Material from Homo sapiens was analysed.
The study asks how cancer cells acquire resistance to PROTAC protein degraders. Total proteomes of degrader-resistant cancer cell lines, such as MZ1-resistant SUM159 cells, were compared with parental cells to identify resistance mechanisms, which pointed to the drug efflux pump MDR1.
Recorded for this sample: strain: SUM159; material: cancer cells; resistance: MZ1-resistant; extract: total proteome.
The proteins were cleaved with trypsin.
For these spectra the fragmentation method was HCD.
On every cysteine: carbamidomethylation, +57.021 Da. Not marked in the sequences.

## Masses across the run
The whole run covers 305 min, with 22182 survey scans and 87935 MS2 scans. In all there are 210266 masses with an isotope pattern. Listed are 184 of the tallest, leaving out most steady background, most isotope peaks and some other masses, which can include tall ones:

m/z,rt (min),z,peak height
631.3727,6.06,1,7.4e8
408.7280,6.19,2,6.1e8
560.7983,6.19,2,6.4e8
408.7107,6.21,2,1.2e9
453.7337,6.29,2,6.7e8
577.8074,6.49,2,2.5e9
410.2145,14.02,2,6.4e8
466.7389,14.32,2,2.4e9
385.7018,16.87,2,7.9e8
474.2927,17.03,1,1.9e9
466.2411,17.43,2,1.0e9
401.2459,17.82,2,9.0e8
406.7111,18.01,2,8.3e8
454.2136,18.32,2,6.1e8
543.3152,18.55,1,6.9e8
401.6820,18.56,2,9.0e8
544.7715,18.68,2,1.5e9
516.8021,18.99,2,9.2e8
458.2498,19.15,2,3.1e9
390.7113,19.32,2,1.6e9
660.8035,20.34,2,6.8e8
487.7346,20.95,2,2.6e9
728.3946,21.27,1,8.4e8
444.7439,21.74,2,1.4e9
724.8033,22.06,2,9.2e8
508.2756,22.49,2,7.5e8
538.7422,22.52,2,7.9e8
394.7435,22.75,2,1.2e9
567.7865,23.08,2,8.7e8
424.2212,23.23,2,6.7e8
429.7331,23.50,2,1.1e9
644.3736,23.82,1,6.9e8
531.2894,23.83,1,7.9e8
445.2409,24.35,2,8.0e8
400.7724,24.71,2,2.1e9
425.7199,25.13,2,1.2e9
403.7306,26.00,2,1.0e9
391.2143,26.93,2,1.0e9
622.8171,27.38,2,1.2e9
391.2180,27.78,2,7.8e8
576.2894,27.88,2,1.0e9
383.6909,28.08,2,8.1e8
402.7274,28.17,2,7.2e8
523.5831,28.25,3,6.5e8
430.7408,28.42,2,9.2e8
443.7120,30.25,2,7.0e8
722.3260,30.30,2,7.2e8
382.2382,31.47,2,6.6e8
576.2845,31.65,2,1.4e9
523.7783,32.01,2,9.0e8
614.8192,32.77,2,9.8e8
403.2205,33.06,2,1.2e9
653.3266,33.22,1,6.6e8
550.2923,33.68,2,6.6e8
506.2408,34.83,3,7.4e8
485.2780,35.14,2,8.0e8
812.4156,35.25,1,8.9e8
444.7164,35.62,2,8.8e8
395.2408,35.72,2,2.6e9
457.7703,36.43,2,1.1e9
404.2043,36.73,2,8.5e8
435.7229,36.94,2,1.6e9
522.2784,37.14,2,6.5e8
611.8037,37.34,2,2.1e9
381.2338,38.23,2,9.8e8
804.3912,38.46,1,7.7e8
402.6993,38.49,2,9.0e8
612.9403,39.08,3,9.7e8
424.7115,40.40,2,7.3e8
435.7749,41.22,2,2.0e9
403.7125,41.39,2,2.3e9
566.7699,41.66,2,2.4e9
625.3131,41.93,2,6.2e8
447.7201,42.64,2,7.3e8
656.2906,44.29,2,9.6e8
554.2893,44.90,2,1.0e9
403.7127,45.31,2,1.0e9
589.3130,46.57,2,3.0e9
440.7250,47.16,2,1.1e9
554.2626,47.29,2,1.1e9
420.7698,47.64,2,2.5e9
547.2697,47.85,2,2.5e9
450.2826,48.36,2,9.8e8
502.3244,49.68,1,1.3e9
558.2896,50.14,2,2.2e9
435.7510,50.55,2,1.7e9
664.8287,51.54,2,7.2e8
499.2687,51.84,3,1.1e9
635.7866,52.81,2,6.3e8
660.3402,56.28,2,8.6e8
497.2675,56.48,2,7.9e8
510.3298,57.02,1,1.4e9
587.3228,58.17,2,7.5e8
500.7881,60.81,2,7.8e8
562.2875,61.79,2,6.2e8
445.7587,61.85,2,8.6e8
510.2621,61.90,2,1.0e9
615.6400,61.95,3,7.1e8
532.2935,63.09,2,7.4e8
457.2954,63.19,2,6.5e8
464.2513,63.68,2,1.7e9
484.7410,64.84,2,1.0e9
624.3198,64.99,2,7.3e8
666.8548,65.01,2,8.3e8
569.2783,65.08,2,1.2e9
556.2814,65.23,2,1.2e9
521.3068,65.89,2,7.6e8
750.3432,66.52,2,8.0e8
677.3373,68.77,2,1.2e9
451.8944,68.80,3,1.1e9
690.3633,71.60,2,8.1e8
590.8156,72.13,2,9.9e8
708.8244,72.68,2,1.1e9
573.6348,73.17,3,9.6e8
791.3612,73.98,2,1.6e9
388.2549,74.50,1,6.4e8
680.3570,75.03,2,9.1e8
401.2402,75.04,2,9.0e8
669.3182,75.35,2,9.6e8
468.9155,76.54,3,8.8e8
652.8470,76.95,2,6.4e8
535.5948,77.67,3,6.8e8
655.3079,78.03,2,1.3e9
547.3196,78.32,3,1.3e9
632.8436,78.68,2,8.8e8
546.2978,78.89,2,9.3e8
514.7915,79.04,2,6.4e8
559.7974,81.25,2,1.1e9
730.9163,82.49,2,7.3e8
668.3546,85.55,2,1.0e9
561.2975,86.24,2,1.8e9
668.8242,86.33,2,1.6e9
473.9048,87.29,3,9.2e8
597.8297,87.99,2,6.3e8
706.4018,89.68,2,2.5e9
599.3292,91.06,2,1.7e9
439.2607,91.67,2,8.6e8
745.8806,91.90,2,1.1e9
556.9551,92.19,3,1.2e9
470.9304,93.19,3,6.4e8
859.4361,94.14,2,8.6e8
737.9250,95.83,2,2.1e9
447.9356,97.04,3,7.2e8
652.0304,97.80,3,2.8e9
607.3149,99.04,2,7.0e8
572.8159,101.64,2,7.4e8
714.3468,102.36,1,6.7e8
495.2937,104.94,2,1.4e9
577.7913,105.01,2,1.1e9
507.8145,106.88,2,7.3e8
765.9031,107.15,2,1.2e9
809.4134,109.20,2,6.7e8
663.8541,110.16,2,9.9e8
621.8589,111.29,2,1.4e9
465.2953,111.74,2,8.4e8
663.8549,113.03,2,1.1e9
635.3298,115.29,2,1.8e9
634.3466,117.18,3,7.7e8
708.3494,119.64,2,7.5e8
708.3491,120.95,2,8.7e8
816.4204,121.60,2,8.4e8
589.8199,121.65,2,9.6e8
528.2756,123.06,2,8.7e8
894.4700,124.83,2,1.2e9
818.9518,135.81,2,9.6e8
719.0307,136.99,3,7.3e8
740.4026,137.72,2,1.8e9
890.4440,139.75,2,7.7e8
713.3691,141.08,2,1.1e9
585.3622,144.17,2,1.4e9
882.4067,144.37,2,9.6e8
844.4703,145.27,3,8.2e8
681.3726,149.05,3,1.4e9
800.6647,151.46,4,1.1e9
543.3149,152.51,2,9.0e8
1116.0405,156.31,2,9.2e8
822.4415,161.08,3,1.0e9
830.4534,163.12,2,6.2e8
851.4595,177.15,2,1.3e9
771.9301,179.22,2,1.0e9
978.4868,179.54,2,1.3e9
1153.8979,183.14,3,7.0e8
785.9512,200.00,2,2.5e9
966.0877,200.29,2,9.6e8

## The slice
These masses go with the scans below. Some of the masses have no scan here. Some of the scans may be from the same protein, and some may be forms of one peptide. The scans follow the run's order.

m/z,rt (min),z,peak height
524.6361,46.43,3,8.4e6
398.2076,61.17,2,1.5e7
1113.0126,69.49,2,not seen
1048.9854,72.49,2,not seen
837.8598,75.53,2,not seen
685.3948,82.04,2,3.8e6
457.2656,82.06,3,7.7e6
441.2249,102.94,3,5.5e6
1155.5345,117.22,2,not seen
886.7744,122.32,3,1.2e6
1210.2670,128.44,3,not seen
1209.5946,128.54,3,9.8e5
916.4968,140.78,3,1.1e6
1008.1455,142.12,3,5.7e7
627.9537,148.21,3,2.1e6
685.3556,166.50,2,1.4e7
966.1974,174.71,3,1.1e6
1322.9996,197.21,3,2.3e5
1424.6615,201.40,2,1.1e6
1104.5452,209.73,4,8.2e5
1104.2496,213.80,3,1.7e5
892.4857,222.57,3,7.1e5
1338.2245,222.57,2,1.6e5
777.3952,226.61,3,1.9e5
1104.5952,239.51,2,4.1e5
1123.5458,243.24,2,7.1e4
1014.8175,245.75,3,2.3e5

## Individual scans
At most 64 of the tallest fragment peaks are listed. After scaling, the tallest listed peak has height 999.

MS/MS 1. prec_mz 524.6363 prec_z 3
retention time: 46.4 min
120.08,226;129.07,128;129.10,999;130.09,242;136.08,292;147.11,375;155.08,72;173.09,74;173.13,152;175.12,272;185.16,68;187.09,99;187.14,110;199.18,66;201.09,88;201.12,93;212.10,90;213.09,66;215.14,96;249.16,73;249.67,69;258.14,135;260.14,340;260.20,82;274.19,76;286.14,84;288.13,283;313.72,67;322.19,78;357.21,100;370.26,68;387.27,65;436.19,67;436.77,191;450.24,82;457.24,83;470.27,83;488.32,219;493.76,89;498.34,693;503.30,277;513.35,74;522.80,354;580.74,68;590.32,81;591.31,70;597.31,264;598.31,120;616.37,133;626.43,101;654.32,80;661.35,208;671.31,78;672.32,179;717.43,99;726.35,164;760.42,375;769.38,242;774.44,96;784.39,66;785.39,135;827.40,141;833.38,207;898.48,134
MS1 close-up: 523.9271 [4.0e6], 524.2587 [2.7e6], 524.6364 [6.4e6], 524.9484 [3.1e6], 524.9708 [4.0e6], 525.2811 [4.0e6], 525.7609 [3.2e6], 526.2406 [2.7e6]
ID: RIAEM(ox)TDIKPILR
Confidence: fairly high, 90%
Ion assignments: 498.34 is y4; 503.30 is precursor-CH4SO^3; 175.12 is y1; 769.38 is b7-CH4SO; 833.38 is b7; 626.43 is y5; 470.27 is b4; 249.67 is y4^2; 370.26 is y6^2; 313.72 is y5^2

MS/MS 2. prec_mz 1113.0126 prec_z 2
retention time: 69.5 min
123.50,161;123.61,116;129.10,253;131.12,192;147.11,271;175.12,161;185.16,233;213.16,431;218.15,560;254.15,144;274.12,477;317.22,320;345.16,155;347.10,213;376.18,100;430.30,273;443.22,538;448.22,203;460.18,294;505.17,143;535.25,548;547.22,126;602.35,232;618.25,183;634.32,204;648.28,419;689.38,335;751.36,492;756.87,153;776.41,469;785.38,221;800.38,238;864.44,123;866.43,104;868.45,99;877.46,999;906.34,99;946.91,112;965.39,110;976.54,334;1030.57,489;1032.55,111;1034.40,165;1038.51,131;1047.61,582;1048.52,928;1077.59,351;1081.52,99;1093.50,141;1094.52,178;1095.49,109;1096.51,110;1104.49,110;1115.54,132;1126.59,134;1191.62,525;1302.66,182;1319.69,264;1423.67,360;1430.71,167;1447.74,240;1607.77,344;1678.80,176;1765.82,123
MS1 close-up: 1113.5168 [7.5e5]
ID: LCADSACQQNTVTSSGDLVAK
Confidence: high, 99%
Ion assignments: 877.46 is y9; 218.15 is y2; 443.22 is QNTV internal; 1191.62 is y12; 274.12 is b2; 776.41 is y8; 213.16 is LV internal; 1077.59 is y11; 1607.77 is y15; 689.38 is y7; 976.54 is y10; 317.22 is y3; 460.18 is b4; 430.30 is y4; 147.11 is y1; 1319.69 is y13; 129.10 is y1-H2O; 1447.74 is y14; 185.16 is LV-CO internal; 602.35 is y6; 347.10 is CAD internal; 618.25 is b6; 1302.66 is y13-NH3; 1678.80 is y16; 1430.71 is y14-NH3; 1034.40 is b9; 345.16 is b3; 547.22 is b5; 1765.82 is y17; 1104.49 is precursor-NH3^2; 906.34 is b8

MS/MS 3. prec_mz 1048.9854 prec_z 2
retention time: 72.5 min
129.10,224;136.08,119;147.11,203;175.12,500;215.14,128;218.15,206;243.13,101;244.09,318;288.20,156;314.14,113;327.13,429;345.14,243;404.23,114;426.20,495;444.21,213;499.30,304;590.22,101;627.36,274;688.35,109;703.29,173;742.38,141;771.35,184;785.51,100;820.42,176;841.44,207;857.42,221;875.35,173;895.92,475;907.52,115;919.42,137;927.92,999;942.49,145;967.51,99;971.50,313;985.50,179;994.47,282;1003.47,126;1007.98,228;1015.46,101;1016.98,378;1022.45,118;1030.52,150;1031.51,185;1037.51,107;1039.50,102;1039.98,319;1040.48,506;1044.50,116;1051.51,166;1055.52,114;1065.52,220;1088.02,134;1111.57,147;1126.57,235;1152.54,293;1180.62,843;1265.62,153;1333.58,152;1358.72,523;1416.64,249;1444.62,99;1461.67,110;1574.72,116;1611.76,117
ID: ELPTDM(ox)ELSAHDDGAPAGVR
Confidence: high, 99%
Ion assignments: 927.92 is y18^2; 1040.48 is precursor-NH3^2; 175.12 is y1; 895.92 is y18-CH4SO^2; 1016.98 is precursor-CH4SO^2; 1039.98 is precursor-H2O^2; 244.09 is DGA internal; 499.30 is y5; 1152.54 is y12; 994.47 is y10; 627.36 is y7; 857.42 is y9; 1065.52 is y11; 771.35 is y15^2; 703.29 is b6; 1265.62 is y13; 742.38 is y8; 215.14 is a2; 314.14 is PTD internal; 243.13 is b2; 590.22 is PTDM(ox)E internal

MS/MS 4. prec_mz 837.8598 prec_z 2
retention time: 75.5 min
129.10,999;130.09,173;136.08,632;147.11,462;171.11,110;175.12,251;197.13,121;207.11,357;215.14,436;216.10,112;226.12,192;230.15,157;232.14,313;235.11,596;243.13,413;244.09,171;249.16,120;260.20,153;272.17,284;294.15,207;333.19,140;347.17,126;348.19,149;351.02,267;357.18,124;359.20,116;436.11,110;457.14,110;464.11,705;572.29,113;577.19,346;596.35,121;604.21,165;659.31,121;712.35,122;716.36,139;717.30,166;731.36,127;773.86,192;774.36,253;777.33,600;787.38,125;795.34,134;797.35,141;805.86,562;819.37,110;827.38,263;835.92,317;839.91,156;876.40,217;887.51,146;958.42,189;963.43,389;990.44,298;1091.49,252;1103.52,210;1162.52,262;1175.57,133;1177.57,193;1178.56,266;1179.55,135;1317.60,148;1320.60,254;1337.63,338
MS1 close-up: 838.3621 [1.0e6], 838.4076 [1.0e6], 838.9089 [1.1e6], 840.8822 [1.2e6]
ID: GM(ox)DHFLYGLSDEM(ox)K
Confidence: fairly high, 90%
Ion assignments: 129.10 is y1-H2O; 136.08 is immonium Y; 777.33 is y7-H2O; 805.86 is precursor-CH4SO^2; 147.11 is y1; 1337.63 is y11-H2O; 294.15 is y2; 958.42 is y8; 130.09 is y1-NH3; 717.30 is b6; 604.21 is b5; 230.15 is y2-CH4SO; 795.34 is y7; 731.36 is y7-CH4SO; 457.14 is b4

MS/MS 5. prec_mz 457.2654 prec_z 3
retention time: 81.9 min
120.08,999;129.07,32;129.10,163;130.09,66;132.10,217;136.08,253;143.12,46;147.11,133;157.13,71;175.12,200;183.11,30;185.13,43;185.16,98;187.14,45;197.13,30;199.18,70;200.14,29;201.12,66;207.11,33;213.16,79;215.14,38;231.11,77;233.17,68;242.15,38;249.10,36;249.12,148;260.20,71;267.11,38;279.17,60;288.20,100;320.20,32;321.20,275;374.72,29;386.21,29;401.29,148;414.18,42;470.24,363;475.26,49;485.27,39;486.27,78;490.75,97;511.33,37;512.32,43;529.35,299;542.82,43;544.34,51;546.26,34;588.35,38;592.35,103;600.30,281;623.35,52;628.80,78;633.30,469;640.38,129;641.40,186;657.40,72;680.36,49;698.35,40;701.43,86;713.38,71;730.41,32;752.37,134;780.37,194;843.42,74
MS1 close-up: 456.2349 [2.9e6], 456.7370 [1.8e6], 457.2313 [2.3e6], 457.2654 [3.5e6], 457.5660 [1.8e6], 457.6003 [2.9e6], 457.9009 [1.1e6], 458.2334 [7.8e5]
ID: KQEVDLQQLIR
Confidence: high, 99%
Ion assignments: 120.08 is b2-H2O^2; 529.35 is y4; 600.30 is b5; 175.12 is y1; 401.29 is y3; 640.38 is y5-NH3; 288.20 is y2; 657.40 is y5; 713.38 is b6; 512.32 is y4-NH3; 485.27 is b4; 511.33 is y4-H2O; 386.21 is b3

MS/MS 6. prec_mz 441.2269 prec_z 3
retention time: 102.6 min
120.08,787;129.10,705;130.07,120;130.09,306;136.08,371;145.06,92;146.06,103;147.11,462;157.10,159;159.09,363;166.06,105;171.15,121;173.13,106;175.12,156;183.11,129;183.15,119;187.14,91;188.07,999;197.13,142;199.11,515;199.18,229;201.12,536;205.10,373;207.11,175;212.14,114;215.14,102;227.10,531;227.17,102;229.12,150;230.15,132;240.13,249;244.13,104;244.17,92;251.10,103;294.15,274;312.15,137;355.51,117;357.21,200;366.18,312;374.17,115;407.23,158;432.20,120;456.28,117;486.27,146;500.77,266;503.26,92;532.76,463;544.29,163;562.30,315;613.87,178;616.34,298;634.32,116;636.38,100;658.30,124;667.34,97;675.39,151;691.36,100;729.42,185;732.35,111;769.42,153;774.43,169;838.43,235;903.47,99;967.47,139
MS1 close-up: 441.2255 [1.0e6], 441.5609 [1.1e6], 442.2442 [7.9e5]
ID: GSIPEFFHIM(ox)K
Confidence: high, 99%
Ion assignments: 120.08 is immonium F; 129.10 is y1-H2O; 532.76 is y8^2; 147.11 is y1; 130.09 is y1-NH3; 294.15 is y2; 500.77 is y8-CH4SO^2; 240.13 is b3-H2O; 838.43 is y6; 774.43 is y6-CH4SO; 544.29 is y4; 407.23 is y3; 967.47 is y7; 230.15 is a3; 658.30 is PEFFH internal; 432.20 is FFH internal; 355.51 is y8^3; 374.17 is PEF internal; 691.36 is y5; 903.47 is y7-CH4SO; 145.06 is b2

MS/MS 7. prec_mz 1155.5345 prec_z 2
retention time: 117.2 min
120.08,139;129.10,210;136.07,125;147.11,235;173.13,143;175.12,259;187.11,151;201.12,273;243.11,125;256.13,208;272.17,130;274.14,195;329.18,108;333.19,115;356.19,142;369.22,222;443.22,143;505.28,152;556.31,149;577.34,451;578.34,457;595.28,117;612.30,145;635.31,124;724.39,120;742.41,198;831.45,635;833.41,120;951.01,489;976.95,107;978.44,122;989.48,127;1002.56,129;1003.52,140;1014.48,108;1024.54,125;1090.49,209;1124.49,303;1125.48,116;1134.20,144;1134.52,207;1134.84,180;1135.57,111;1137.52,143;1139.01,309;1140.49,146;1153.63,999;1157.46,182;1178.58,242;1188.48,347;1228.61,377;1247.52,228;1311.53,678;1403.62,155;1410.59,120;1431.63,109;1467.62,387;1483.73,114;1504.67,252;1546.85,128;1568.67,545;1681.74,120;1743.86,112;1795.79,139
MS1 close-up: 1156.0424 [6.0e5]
ID: SVSIQNITGVGNDENM(ox)SNTWK
Confidence: high, 99%
Ion assignments: 1311.53 is y11; 1568.67 is y14; 1467.62 is y13; 1504.67 is y14-CH4SO; 147.11 is y1; 1247.52 is y11-CH4SO; 369.22 is b4-H2O; 129.10 is y1-H2O; 256.13 is b3-H2O; 742.41 is b7; 274.14 is b3; 1403.62 is y13-CH4SO; 187.11 is b2; 612.30 is b6-NH3; 443.22 is SIQN internal; 356.19 is IQN internal; 1795.79 is y16; 635.31 is y5; 1410.59 is y12; 1681.74 is y15; 724.39 is b7-H2O; 333.19 is y2; 329.18 is SIQ internal

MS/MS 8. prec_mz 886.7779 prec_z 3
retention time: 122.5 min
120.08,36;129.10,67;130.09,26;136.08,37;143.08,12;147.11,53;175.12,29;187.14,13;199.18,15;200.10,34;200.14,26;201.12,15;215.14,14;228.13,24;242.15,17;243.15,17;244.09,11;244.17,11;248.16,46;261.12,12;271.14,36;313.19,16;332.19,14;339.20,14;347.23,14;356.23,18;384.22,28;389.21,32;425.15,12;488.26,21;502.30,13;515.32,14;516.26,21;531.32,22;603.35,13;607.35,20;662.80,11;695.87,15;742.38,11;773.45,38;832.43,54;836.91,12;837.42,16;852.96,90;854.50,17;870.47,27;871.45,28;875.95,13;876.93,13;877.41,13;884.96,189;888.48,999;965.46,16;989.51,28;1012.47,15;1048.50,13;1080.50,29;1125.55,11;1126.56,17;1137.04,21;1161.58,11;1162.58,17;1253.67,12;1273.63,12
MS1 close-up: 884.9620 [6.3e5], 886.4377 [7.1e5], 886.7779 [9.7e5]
ID: AAGALLTEGEACHM(ox)SLSSPELGPLTK selected as M+2
Confidence: fairly high, 90%
Ion assignments: 129.10 is y1-H2O; 147.11 is y1; 248.16 is y2; 271.14 is b4; 200.10 is b3; 1080.50 is y20^2; 384.22 is b5; 130.09 is y1-NH3; 1137.04 is y21^2; 356.23 is a5; 854.50 is y8; 243.15 is a4; 965.46 is y18^2; 515.32 is y5; 1048.50 is y20-CH4SO^2; 143.08 is b2

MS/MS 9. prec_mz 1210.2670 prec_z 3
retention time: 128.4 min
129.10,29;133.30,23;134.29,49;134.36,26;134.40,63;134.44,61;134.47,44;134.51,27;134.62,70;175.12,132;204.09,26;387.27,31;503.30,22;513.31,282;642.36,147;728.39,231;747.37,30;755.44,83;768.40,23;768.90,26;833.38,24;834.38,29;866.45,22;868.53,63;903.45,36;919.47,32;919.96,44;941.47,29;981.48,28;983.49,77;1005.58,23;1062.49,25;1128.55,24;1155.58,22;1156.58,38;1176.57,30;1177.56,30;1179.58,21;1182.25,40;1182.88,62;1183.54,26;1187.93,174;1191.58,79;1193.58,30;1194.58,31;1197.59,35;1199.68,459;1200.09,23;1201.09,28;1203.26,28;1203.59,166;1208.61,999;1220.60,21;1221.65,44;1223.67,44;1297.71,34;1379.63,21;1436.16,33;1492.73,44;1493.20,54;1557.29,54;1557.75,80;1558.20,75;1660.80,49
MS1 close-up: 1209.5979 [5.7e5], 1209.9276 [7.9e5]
ID: TTTWTRPIM(ox)QLAEDGASGSATNSNNHLIEPQIR selected as M+3
Confidence: fairly high, 90%
Ion assignments: 513.31 is y4; 1187.93 is precursor-CH4SO^3; 1203.59 is precursor-NH3^3; 642.36 is y5; 175.12 is y1; 755.44 is y6; 983.49 is y19^2; 868.53 is y7; 1660.80 is b14; 919.96 is y17^2 M+1; 1197.59 is y23^2; 1436.16 is b27^2; 919.47 is y17^2; 747.37 is b6; 1203.26 is precursor-H2O^3; 768.90 is y13^2 M+1; 1005.58 is y8; 768.40 is y13^2; 503.30 is y8^2; 1379.63 is b26^2

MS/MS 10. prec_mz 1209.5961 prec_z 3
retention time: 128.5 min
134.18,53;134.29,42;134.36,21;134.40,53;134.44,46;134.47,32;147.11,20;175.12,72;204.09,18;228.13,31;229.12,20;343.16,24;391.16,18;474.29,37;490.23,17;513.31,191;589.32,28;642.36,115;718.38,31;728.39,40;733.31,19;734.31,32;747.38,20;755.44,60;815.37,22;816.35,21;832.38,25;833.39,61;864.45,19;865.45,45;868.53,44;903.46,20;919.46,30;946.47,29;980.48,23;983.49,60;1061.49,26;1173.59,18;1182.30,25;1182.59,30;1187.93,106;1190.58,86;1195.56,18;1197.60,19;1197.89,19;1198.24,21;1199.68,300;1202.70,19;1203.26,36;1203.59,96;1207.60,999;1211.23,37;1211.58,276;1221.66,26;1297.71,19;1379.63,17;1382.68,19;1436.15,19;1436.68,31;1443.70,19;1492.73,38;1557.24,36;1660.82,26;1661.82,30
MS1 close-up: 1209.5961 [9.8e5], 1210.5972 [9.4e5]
ID: TTTWTRPIM(ox)QLAEDGASGSATNSNNHLIEPQIR selected as M+1
Confidence: fairly high, 90%
Ion assignments: 513.31 is y4; 642.36 is y5; 1187.93 is precursor-CH4SO^3; 1203.59 is precursor-NH3^3; 175.12 is y1; 983.49 is y19^2; 755.44 is y6; 868.53 is y7; 1557.24 is b29^2; 1203.26 is precursor-H2O^3; 1661.82 is y30^2; 919.46 is y17^2; 946.47 is y18-NH3^2; 747.38 is b6; 1382.68 is y26-H2O^2; 490.23 is b4; 1379.63 is b26^2

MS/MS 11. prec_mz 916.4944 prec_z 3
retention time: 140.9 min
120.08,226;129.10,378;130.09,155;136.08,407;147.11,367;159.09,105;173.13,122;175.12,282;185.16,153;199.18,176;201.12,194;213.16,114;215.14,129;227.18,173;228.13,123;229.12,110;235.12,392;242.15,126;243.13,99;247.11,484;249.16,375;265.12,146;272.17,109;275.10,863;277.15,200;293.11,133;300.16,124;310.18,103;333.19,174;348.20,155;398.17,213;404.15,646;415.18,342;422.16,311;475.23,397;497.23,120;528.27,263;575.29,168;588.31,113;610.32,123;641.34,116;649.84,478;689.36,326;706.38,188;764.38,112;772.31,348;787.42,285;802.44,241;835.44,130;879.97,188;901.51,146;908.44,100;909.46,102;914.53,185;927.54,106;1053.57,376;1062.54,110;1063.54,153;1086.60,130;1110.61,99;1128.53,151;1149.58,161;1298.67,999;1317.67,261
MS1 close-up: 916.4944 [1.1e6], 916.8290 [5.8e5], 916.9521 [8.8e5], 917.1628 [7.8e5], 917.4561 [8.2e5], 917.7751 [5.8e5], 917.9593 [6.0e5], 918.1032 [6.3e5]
ID: LDGEIIPHIPANQEVLNKVEVQYK selected as M+1
Confidence: medium, 65%
Ion assignments: 136.08 is immonium Y; 129.10 is y1-H2O; 1053.57 is y18^2; 147.11 is y1; 415.18 is b4; 787.42 is y13-NH3^2; 528.27 is b5; 201.12 is a2; 879.97 is y15^2; 348.20 is IPH internal; 130.09 is y1-NH3; 300.16 is GEI internal; 641.34 is b6; 764.38 is b14^2; 229.12 is b2; 310.18 is y2

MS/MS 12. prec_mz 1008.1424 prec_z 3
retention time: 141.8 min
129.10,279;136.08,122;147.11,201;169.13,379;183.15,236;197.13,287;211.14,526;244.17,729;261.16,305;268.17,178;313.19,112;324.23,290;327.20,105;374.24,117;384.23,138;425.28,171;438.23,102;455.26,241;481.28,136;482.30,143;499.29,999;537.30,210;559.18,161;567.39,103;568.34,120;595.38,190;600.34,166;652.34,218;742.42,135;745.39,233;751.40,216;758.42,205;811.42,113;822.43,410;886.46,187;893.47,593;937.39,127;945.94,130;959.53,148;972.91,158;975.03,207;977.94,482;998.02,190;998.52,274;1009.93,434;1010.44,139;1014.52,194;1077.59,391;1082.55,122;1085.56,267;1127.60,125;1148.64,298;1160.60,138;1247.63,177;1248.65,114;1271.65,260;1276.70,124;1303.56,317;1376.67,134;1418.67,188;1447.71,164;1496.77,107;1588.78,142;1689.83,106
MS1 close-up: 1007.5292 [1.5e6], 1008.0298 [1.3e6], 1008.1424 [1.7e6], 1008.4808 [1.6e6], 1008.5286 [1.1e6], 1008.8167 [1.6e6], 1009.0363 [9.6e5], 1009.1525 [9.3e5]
ID: FYTCFPVLMDGNQLSISMAPENMNIK selected as M+2
Confidence: low, 55%
Ion assignments: 129.10 is y1-H2O; 147.11 is y1; 136.08 is immonium Y; 374.24 is y3; 1689.83 is y15

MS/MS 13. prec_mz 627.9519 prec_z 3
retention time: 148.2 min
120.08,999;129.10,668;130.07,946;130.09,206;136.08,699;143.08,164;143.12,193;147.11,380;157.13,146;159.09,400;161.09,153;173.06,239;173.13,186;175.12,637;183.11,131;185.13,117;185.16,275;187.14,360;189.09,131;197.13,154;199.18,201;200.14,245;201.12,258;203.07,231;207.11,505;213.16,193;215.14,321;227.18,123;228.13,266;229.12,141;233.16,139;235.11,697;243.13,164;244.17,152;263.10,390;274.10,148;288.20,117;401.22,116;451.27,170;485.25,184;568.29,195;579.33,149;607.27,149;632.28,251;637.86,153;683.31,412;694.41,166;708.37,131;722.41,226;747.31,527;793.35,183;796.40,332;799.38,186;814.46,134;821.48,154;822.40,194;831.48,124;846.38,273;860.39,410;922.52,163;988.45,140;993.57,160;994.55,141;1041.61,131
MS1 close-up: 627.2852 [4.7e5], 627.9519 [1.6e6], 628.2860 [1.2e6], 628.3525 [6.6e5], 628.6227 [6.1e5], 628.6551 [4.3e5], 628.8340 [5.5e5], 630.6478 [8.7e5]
ID: SFKDEWTQLDM(ox)FYR
Confidence: high, 99%
Ion assignments: 120.08 is immonium F; 136.08 is immonium Y; 235.11 is b2; 175.12 is y1; 747.31 is y5; 207.11 is a2; 683.31 is y5-CH4SO; 860.39 is y6; 159.09 is immonium W; 796.40 is y6-CH4SO; 632.28 is y4; 568.29 is y4-CH4SO; 485.25 is y3; 793.35 is b6; 607.27 is b5; 988.45 is y7

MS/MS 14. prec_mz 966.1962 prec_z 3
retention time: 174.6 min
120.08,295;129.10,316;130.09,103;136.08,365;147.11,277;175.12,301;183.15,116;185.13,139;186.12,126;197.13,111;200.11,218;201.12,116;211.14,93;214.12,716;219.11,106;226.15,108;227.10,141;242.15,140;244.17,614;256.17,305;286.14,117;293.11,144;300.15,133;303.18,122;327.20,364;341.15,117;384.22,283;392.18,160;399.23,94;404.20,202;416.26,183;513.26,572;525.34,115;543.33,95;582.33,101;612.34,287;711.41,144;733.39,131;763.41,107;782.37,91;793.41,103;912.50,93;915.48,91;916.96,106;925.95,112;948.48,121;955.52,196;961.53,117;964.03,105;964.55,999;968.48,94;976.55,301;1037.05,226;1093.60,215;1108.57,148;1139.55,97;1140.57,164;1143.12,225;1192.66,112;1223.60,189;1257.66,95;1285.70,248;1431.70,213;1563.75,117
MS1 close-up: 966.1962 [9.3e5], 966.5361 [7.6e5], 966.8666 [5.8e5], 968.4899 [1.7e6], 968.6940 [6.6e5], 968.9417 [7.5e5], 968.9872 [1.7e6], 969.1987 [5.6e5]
ID: (carb)-AVLGEVVLYSGARPLSHQPGPEAPALPK
Confidence: low, 40%
Ion assignments: 214.12 is b2; 244.17 is y2; 513.26 is b5; 136.08 is immonium Y; 327.20 is b3; 129.10 is y1-H2O; 976.55 is y10; 612.34 is b6; 384.22 is b4; 147.11 is y1; 1285.70 is y25^2; 1037.05 is y20^2; 1143.12 is y22^2; 1093.60 is y21^2; 955.52 is y19^2; 711.41 is b7; 227.10 is PE internal; 185.13 is AL internal; 300.15 is LGE internal; 186.12 is a2; 286.14 is GEV internal; 183.15 is PL-CO internal; 201.12 is LS internal; 525.34 is y5; 1192.66 is y23^2; 226.15 is y2-H2O; 130.09 is y1-NH3; 399.23 is VLGE internal; 211.14 is PL internal

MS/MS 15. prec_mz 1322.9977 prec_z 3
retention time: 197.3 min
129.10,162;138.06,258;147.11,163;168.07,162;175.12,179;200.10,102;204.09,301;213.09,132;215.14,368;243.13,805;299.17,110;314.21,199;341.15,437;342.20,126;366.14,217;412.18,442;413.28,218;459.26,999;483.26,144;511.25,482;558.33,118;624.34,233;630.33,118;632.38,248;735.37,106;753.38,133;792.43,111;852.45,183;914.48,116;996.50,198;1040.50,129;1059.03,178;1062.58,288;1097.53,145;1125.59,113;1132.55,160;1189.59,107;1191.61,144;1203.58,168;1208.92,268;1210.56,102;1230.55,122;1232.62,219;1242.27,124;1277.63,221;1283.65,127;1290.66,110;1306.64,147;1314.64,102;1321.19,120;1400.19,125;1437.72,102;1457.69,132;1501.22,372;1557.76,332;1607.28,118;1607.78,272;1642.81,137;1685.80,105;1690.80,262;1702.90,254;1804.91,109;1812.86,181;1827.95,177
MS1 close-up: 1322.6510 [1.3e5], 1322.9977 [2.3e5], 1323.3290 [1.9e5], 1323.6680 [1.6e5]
ID: ELVPDQAVISDSTFSLANSPGSESVTKDDALSFVPSQK selected as M+1
Confidence: fairly high, 90%
Ion assignments: 459.26 is y4; 243.13 is b2; 511.25 is PDQAV internal; 412.18 is PDQA internal; 341.15 is PDQ internal; 1501.22 is y29^2; 215.14 is a2; 1557.76 is y30^2; 1607.78 is y31^2 M+1; 1208.92 is y35^3; 624.34 is PDQAVI internal; 1232.62 is y24^2; 314.21 is a3; 996.50 is y19^2; 852.45 is b8; 1812.86 is y35^2; 147.11 is y1; 129.10 is y1-H2O; 1132.55 is y22^2; 1642.81 is y32^2; 753.38 is b7; 1457.69 is y28^2; 213.09 is PD internal; 342.20 is b3; 1400.19 is y27^2; 1607.28 is y31^2; 558.33 is y5; 792.43 is y7; 299.17 is QAV internal; 735.37 is b7-H2O; 200.10 is QA internal

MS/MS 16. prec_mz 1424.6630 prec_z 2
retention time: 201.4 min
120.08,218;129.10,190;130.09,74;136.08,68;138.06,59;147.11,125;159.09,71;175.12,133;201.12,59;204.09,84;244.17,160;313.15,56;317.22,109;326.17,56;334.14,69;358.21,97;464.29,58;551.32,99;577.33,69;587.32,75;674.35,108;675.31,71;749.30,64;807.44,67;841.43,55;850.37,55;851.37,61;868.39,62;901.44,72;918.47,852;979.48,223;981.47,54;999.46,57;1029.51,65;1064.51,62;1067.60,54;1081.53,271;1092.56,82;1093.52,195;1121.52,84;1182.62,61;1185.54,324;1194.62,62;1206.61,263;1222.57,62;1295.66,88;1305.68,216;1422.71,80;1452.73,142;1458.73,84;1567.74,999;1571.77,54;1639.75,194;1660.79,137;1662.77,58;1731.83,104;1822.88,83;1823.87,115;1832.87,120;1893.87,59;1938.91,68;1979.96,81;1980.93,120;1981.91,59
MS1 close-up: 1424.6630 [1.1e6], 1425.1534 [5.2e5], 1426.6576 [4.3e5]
ID: SLSTFM(ox)NAFTASDYTLYPFSTQNPK selected as M+1
Confidence: high, 99%
Ion assignments: 918.47 is y8; 1081.53 is y9; 120.08 is immonium F; 129.10 is y1-H2O; 244.17 is y2; 1660.79 is y14; 147.11 is y1; 1832.87 is y16; 674.35 is y6; 1731.83 is y15; 358.21 is y3; 1295.66 is y11; 1458.73 is y12; 1979.96 is y17; 587.32 is y5; 130.09 is y1-NH3; 901.44 is y8-NH3; 675.31 is PFSTQN internal; 136.08 is immonium Y; 1064.51 is y9-NH3; 1194.62 is y10; 868.39 is b8; 851.37 is b8-NH3; 201.12 is b2; 850.37 is b8-H2O; 981.47 is y17-H2O^2

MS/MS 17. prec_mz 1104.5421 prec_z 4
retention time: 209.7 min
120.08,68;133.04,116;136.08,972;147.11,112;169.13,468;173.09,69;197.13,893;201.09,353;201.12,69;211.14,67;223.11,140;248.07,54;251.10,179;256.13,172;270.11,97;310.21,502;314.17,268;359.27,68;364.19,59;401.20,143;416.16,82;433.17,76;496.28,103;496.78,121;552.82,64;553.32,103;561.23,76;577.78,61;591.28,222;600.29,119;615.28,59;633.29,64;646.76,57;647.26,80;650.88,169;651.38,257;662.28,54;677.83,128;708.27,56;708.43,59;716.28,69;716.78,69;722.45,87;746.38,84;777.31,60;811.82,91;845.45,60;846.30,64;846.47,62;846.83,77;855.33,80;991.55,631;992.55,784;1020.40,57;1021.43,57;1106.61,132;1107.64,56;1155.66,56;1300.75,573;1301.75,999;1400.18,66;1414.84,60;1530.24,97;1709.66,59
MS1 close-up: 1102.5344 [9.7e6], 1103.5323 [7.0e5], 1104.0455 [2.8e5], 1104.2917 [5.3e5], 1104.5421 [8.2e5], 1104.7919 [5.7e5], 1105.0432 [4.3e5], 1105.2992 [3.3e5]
ID: no reliable match

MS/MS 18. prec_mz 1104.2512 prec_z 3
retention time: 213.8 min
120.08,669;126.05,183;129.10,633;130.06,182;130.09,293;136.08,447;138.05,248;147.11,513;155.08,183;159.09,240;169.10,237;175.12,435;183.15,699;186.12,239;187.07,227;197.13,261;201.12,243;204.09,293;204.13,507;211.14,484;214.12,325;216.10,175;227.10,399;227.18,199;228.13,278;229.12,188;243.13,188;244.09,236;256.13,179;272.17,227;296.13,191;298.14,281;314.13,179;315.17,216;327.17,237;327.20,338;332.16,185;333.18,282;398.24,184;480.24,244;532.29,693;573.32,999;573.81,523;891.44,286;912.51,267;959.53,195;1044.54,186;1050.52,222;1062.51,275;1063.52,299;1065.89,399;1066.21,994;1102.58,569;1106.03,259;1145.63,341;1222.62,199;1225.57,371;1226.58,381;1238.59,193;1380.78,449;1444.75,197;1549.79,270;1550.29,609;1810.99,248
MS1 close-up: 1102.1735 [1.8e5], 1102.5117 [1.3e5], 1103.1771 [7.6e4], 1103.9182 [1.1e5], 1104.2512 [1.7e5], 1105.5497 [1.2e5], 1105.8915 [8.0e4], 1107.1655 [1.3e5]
ID: LPPEVANFM(ox)QLVELDVSRNDIPEIPESIK selected as M+2
Confidence: low, 50%
Ion assignments: 573.32 is y5; 1066.21 is y28^3 M+1; 183.15 is a2; 120.08 is immonium F; 129.10 is y1-H2O; 1550.29 is y27^2 M+1; 147.11 is y1; 211.14 is b2; 1065.89 is y28^3; 130.09 is y1-NH3; 1549.79 is y27^2; 912.51 is y8

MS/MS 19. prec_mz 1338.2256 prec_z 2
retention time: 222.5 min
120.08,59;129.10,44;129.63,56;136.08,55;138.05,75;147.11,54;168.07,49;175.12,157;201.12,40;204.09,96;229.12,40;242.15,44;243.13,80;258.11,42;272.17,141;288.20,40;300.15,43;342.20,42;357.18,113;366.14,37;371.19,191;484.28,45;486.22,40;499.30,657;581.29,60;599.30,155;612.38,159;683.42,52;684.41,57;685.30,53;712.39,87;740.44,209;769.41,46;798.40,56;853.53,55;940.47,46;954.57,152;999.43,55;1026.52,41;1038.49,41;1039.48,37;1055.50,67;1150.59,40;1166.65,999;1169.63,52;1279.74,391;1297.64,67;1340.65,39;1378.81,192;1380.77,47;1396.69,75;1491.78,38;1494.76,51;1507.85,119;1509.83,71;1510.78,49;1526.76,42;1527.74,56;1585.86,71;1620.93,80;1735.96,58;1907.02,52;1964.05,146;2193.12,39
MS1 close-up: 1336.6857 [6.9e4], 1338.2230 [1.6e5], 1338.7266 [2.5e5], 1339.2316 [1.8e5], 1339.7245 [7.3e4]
ID: LEQLDLGGNDLEVLPDTLGALPNLR
Confidence: high, 99%
Ion assignments: 1166.65 is y11; 499.30 is y4; 1279.74 is y12; 740.44 is y7; 1378.81 is y13; 371.19 is b3; 612.38 is y5; 175.12 is y1; 599.30 is b5; 954.57 is y9; 1964.05 is y19; 1507.85 is y14; 357.18 is QLD internal; 712.39 is b6; 243.13 is b2; 1620.93 is y15; 1396.69 is b13; 1055.50 is b10; 1297.64 is b12; 581.29 is b5-H2O; 1735.96 is y16; 853.53 is y8; 1907.02 is y18; 683.42 is y6; 940.47 is b9; 769.41 is b7; 484.28 is b4; 242.15 is QL internal; 258.11 is EQ internal; 342.20 is LDL internal; 288.20 is y2; 486.22 is EQLD internal; 201.12 is LD-CO internal; 229.12 is LD internal; 1491.78 is b14-H2O

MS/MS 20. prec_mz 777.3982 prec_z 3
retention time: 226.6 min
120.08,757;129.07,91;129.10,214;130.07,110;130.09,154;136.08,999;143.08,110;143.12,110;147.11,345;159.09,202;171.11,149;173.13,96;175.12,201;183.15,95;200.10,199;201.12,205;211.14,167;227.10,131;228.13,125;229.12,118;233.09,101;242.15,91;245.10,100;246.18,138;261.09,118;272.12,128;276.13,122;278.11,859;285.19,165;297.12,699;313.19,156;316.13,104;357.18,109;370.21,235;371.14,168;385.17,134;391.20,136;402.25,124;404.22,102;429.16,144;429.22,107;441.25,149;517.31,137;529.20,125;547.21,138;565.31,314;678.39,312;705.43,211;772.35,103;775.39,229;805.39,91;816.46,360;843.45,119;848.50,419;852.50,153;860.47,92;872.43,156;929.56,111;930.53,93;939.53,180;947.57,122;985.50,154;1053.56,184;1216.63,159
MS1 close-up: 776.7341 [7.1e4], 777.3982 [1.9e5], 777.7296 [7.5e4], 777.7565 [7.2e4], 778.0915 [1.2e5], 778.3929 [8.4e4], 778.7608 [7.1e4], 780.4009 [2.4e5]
ID: (carb)-VGIGAFPTEQDNEIGELLQTR
Confidence: fairly high, 90%
Ion assignments: 120.08 is immonium F; 816.46 is y7; 370.21 is b4; 175.12 is y1; 200.10 is b2; 285.19 is a3; 313.19 is b3; 441.25 is b5; 517.31 is y4; 228.13 is GIG internal; 276.13 is GAF internal; 143.08 is b1; 357.18 is NEI internal; 404.22 is y3; 242.15 is IGA internal

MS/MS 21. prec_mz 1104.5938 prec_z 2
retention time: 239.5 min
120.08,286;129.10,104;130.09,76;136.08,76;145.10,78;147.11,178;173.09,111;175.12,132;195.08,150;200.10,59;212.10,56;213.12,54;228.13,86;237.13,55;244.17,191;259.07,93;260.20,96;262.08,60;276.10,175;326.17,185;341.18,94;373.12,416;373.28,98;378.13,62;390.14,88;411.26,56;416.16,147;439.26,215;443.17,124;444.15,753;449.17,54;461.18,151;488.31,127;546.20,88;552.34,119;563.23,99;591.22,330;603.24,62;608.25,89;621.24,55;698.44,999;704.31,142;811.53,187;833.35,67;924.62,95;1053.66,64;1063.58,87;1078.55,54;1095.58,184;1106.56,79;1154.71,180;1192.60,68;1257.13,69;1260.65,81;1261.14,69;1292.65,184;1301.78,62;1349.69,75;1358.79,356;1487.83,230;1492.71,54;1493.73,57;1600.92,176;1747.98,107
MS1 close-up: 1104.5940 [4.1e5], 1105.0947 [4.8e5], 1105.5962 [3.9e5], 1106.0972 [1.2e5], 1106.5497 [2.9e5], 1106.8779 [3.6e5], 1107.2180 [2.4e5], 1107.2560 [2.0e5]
ID: QM(ox)NAFLEGFTELLPIDLIK
Confidence: fairly high, 90%
Ion assignments: 698.44 is y6; 444.15 is b4-NH3; 373.12 is b3-NH3; 1358.79 is y12; 591.22 is b5-NH3; 120.08 is immonium F; 1487.83 is y13; 439.26 is LPID internal; 811.53 is y7; 326.17 is PID internal; 1095.58 is precursor-H2O^2; 1154.71 is y10; 147.11 is y1; 1600.92 is y14; 276.10 is b2; 461.18 is b4; 704.31 is b6-NH3; 488.31 is y4; 443.17 is b4-H2O; 552.34 is PIDLI internal; 1747.98 is y15; 129.10 is y1-H2O; 373.28 is y3; 260.20 is y2; 924.62 is y8; 259.07 is b2-NH3; 608.25 is b5; 390.14 is b3; 130.09 is y1-NH3; 833.35 is b7-NH3; 1053.66 is y9; 262.08 is M(ox)N internal; 212.10 is b2-CH4SO; 1492.71 is b13-H2O

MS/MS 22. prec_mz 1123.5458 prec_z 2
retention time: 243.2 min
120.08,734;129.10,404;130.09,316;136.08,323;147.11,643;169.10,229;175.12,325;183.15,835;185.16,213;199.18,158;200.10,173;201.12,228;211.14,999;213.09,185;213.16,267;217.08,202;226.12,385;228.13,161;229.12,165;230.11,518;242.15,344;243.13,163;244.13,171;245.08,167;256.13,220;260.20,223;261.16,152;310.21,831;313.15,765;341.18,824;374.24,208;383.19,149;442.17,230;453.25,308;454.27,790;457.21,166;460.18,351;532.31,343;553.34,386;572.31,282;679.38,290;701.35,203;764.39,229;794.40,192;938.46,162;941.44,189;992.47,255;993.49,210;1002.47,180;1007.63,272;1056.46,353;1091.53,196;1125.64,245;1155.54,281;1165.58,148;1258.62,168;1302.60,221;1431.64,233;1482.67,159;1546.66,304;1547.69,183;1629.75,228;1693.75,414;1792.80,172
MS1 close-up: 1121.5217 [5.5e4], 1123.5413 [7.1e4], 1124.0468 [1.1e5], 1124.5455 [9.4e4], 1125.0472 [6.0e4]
ID: (carb)-SLPIVFDEFVDM(ox)DFGTGAVK
Confidence: fairly high, 90%
Ion assignments: 310.21 is PIV internal; 341.18 is b3; 454.27 is b4; 120.08 is immonium F; 147.11 is y1; 230.11 is TGA internal; 1693.75 is y15; 129.10 is y1-H2O; 553.34 is b5; 226.12 is b2-H2O; 1056.46 is y10; 532.31 is y6; 130.09 is y1-NH3; 1546.66 is y14; 679.38 is y7; 572.31 is PIVFD internal; 1155.54 is y11; 992.47 is y10-CH4SO; 1431.64 is y13; 1302.60 is y12; 374.24 is y4; 701.35 is PIVFDE internal; 1091.53 is b9; 794.40 is y8; 941.44 is y9; 1792.80 is y16; 244.13 is b2; 228.13 is GAV internal; 1482.67 is y14-CH4SO

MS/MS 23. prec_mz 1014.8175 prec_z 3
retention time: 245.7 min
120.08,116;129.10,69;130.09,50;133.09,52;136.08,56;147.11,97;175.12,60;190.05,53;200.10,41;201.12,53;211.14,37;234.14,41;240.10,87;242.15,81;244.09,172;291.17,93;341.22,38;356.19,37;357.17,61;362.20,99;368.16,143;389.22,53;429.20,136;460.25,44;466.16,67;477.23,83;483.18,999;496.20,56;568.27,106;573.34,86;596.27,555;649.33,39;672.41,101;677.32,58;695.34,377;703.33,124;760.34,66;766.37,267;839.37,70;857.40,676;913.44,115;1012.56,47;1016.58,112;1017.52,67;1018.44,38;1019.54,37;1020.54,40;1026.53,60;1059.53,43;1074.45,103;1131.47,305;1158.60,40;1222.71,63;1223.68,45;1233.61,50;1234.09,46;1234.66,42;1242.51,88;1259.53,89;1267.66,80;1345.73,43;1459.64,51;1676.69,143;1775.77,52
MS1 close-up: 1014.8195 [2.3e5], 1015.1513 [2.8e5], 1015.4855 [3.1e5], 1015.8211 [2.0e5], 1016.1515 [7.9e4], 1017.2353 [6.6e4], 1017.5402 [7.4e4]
ID: (pyro)-QQQDLVAFLQLVGCSLQGGCPGPEDAGSK
Confidence: high, 99%
Ion assignments: 483.18 is b4; 857.40 is y9; 596.27 is b5; 695.34 is b6; 1131.47 is y12; 766.37 is b7; 244.09 is QD internal; 1676.69 is y17; 368.16 is b3; 429.20 is y9^2; 703.33 is y7; 120.08 is immonium F; 913.44 is b8; 568.27 is a5; 1074.45 is y11; 362.20 is y4; 147.11 is y1; 291.17 is y3; 1259.53 is y13; 1242.51 is y13-NH3; 240.10 is b2; 477.23 is y5; 242.15 is LQ internal; 1267.66 is b11; 129.10 is y1-H2O; 466.16 is b4-NH3; 760.34 is y8; 357.17 is QDL internal; 1026.53 is b9; 496.20 is PGPED internal; 389.22 is FLQ internal; 201.12 is SL internal; 1775.77 is y18; 1459.64 is y15; 130.09 is y1-NH3; 460.25 is AFLQ internal; 234.14 is y2; 341.22 is QLV internal; 356.19 is LQGG internal

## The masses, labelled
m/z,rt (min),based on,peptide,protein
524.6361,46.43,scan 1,RIAEM(ox)TDIKPILR,PITRM1
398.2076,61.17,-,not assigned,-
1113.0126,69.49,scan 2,LCADSACQQNTVTSSGDLVAK,AKAP13
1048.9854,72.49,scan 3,ELPTDM(ox)ELSAHDDGAPAGVR,AKAP13
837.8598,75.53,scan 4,GM(ox)DHFLYGLSDEM(ox)K,PITRM1
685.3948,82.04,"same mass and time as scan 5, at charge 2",KQEVDLQQLIR,GSDME
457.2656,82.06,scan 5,KQEVDLQQLIR,GSDME
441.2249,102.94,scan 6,GSIPEFFHIM(ox)K,AASDHPPT
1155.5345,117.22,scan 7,SVSIQNITGVGNDENM(ox)SNTWK,AKAP13
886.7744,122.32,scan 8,AAGALLTEGEACHM(ox)SLSSPELGPLTK selected as M+2,AKAP13
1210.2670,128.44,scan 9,TTTWTRPIM(ox)QLAEDGASGSATNSNNHLIEPQIR selected as M+3,NEDD4L
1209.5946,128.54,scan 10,TTTWTRPIM(ox)QLAEDGASGSATNSNNHLIEPQIR selected as M+1,NEDD4L
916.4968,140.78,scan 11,LDGEIIPHIPANQEVLNKVEVQYK selected as M+1 (uncertain),"ADSS2, if the peptide is right"
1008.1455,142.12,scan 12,FYTCFPVLMDGNQLSISMAPENMNIK selected as M+2 (uncertain),"ZNF638, if the peptide is right"
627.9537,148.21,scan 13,SFKDEWTQLDM(ox)FYR,AASDHPPT
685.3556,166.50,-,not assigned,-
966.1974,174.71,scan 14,(carb)-AVLGEVVLYSGARPLSHQPGPEAPALPK (only a guess),"VARS1, if the peptide is right"
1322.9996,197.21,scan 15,ELVPDQAVISDSTFSLANSPGSESVTKDDALSFVPSQK selected as M+1,AKAP13
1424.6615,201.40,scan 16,SLSTFM(ox)NAFTASDYTLYPFSTQNPK selected as M+1,PITRM1
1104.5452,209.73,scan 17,not assigned,-
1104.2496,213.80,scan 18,LPPEVANFM(ox)QLVELDVSRNDIPEIPESIK selected as M+2 (uncertain),"SCRIB, if the peptide is right"
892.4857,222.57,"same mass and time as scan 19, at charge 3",LEQLDLGGNDLEVLPDTLGALPNLR,SCRIB
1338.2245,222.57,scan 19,LEQLDLGGNDLEVLPDTLGALPNLR,SCRIB
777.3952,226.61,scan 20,(carb)-VGIGAFPTEQDNEIGELLQTR,ADSS2
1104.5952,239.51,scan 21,QM(ox)NAFLEGFTELLPIDLIK,NEDD4L
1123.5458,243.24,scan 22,(carb)-SLPIVFDEFVDM(ox)DFGTGAVK,VARS1
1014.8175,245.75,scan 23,(pyro)-QQQDLVAFLQLVGCSLQGGCPGPEDAGSK,GSDME

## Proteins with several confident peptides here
- Scans 1, 4 and 16: 3 peptides of Presequence protease, mitochondrial (PITRM1, Q5JRX3). These scans cover residues 130-154, 751-763 and 973-986 of its 1037 residues.
- Scans 2, 3, 7, 8 and 15: 5 peptides of A-kinase anchor protein 13 (AKAP13, Q12802). These scans cover residues 661-681, 772-809, 1194-1213, 1265-1290 and 1904-1924 of its 2813 residues.
- Scans 5 and 23: 2 peptides of Gasdermin-E (GSDME, O60443). These scans cover residues 120-130 and 352-380 of its 496 residues.
- Scans 6 and 13: 2 peptides of L-aminoadipate-semialdehyde dehydrogenase-phosphopantetheinyl transferase (AASDHPPT, Q9NRN7). These scans cover residues 139-149 and 162-175 of its 309 residues.
- Scans 9, 10 and 21: 2 peptides of E3 ubiquitin-protein ligase NEDD4-like (NEDD4L, Q96PU5). These scans cover residues 410-442 and 823-841 of its 975 residues.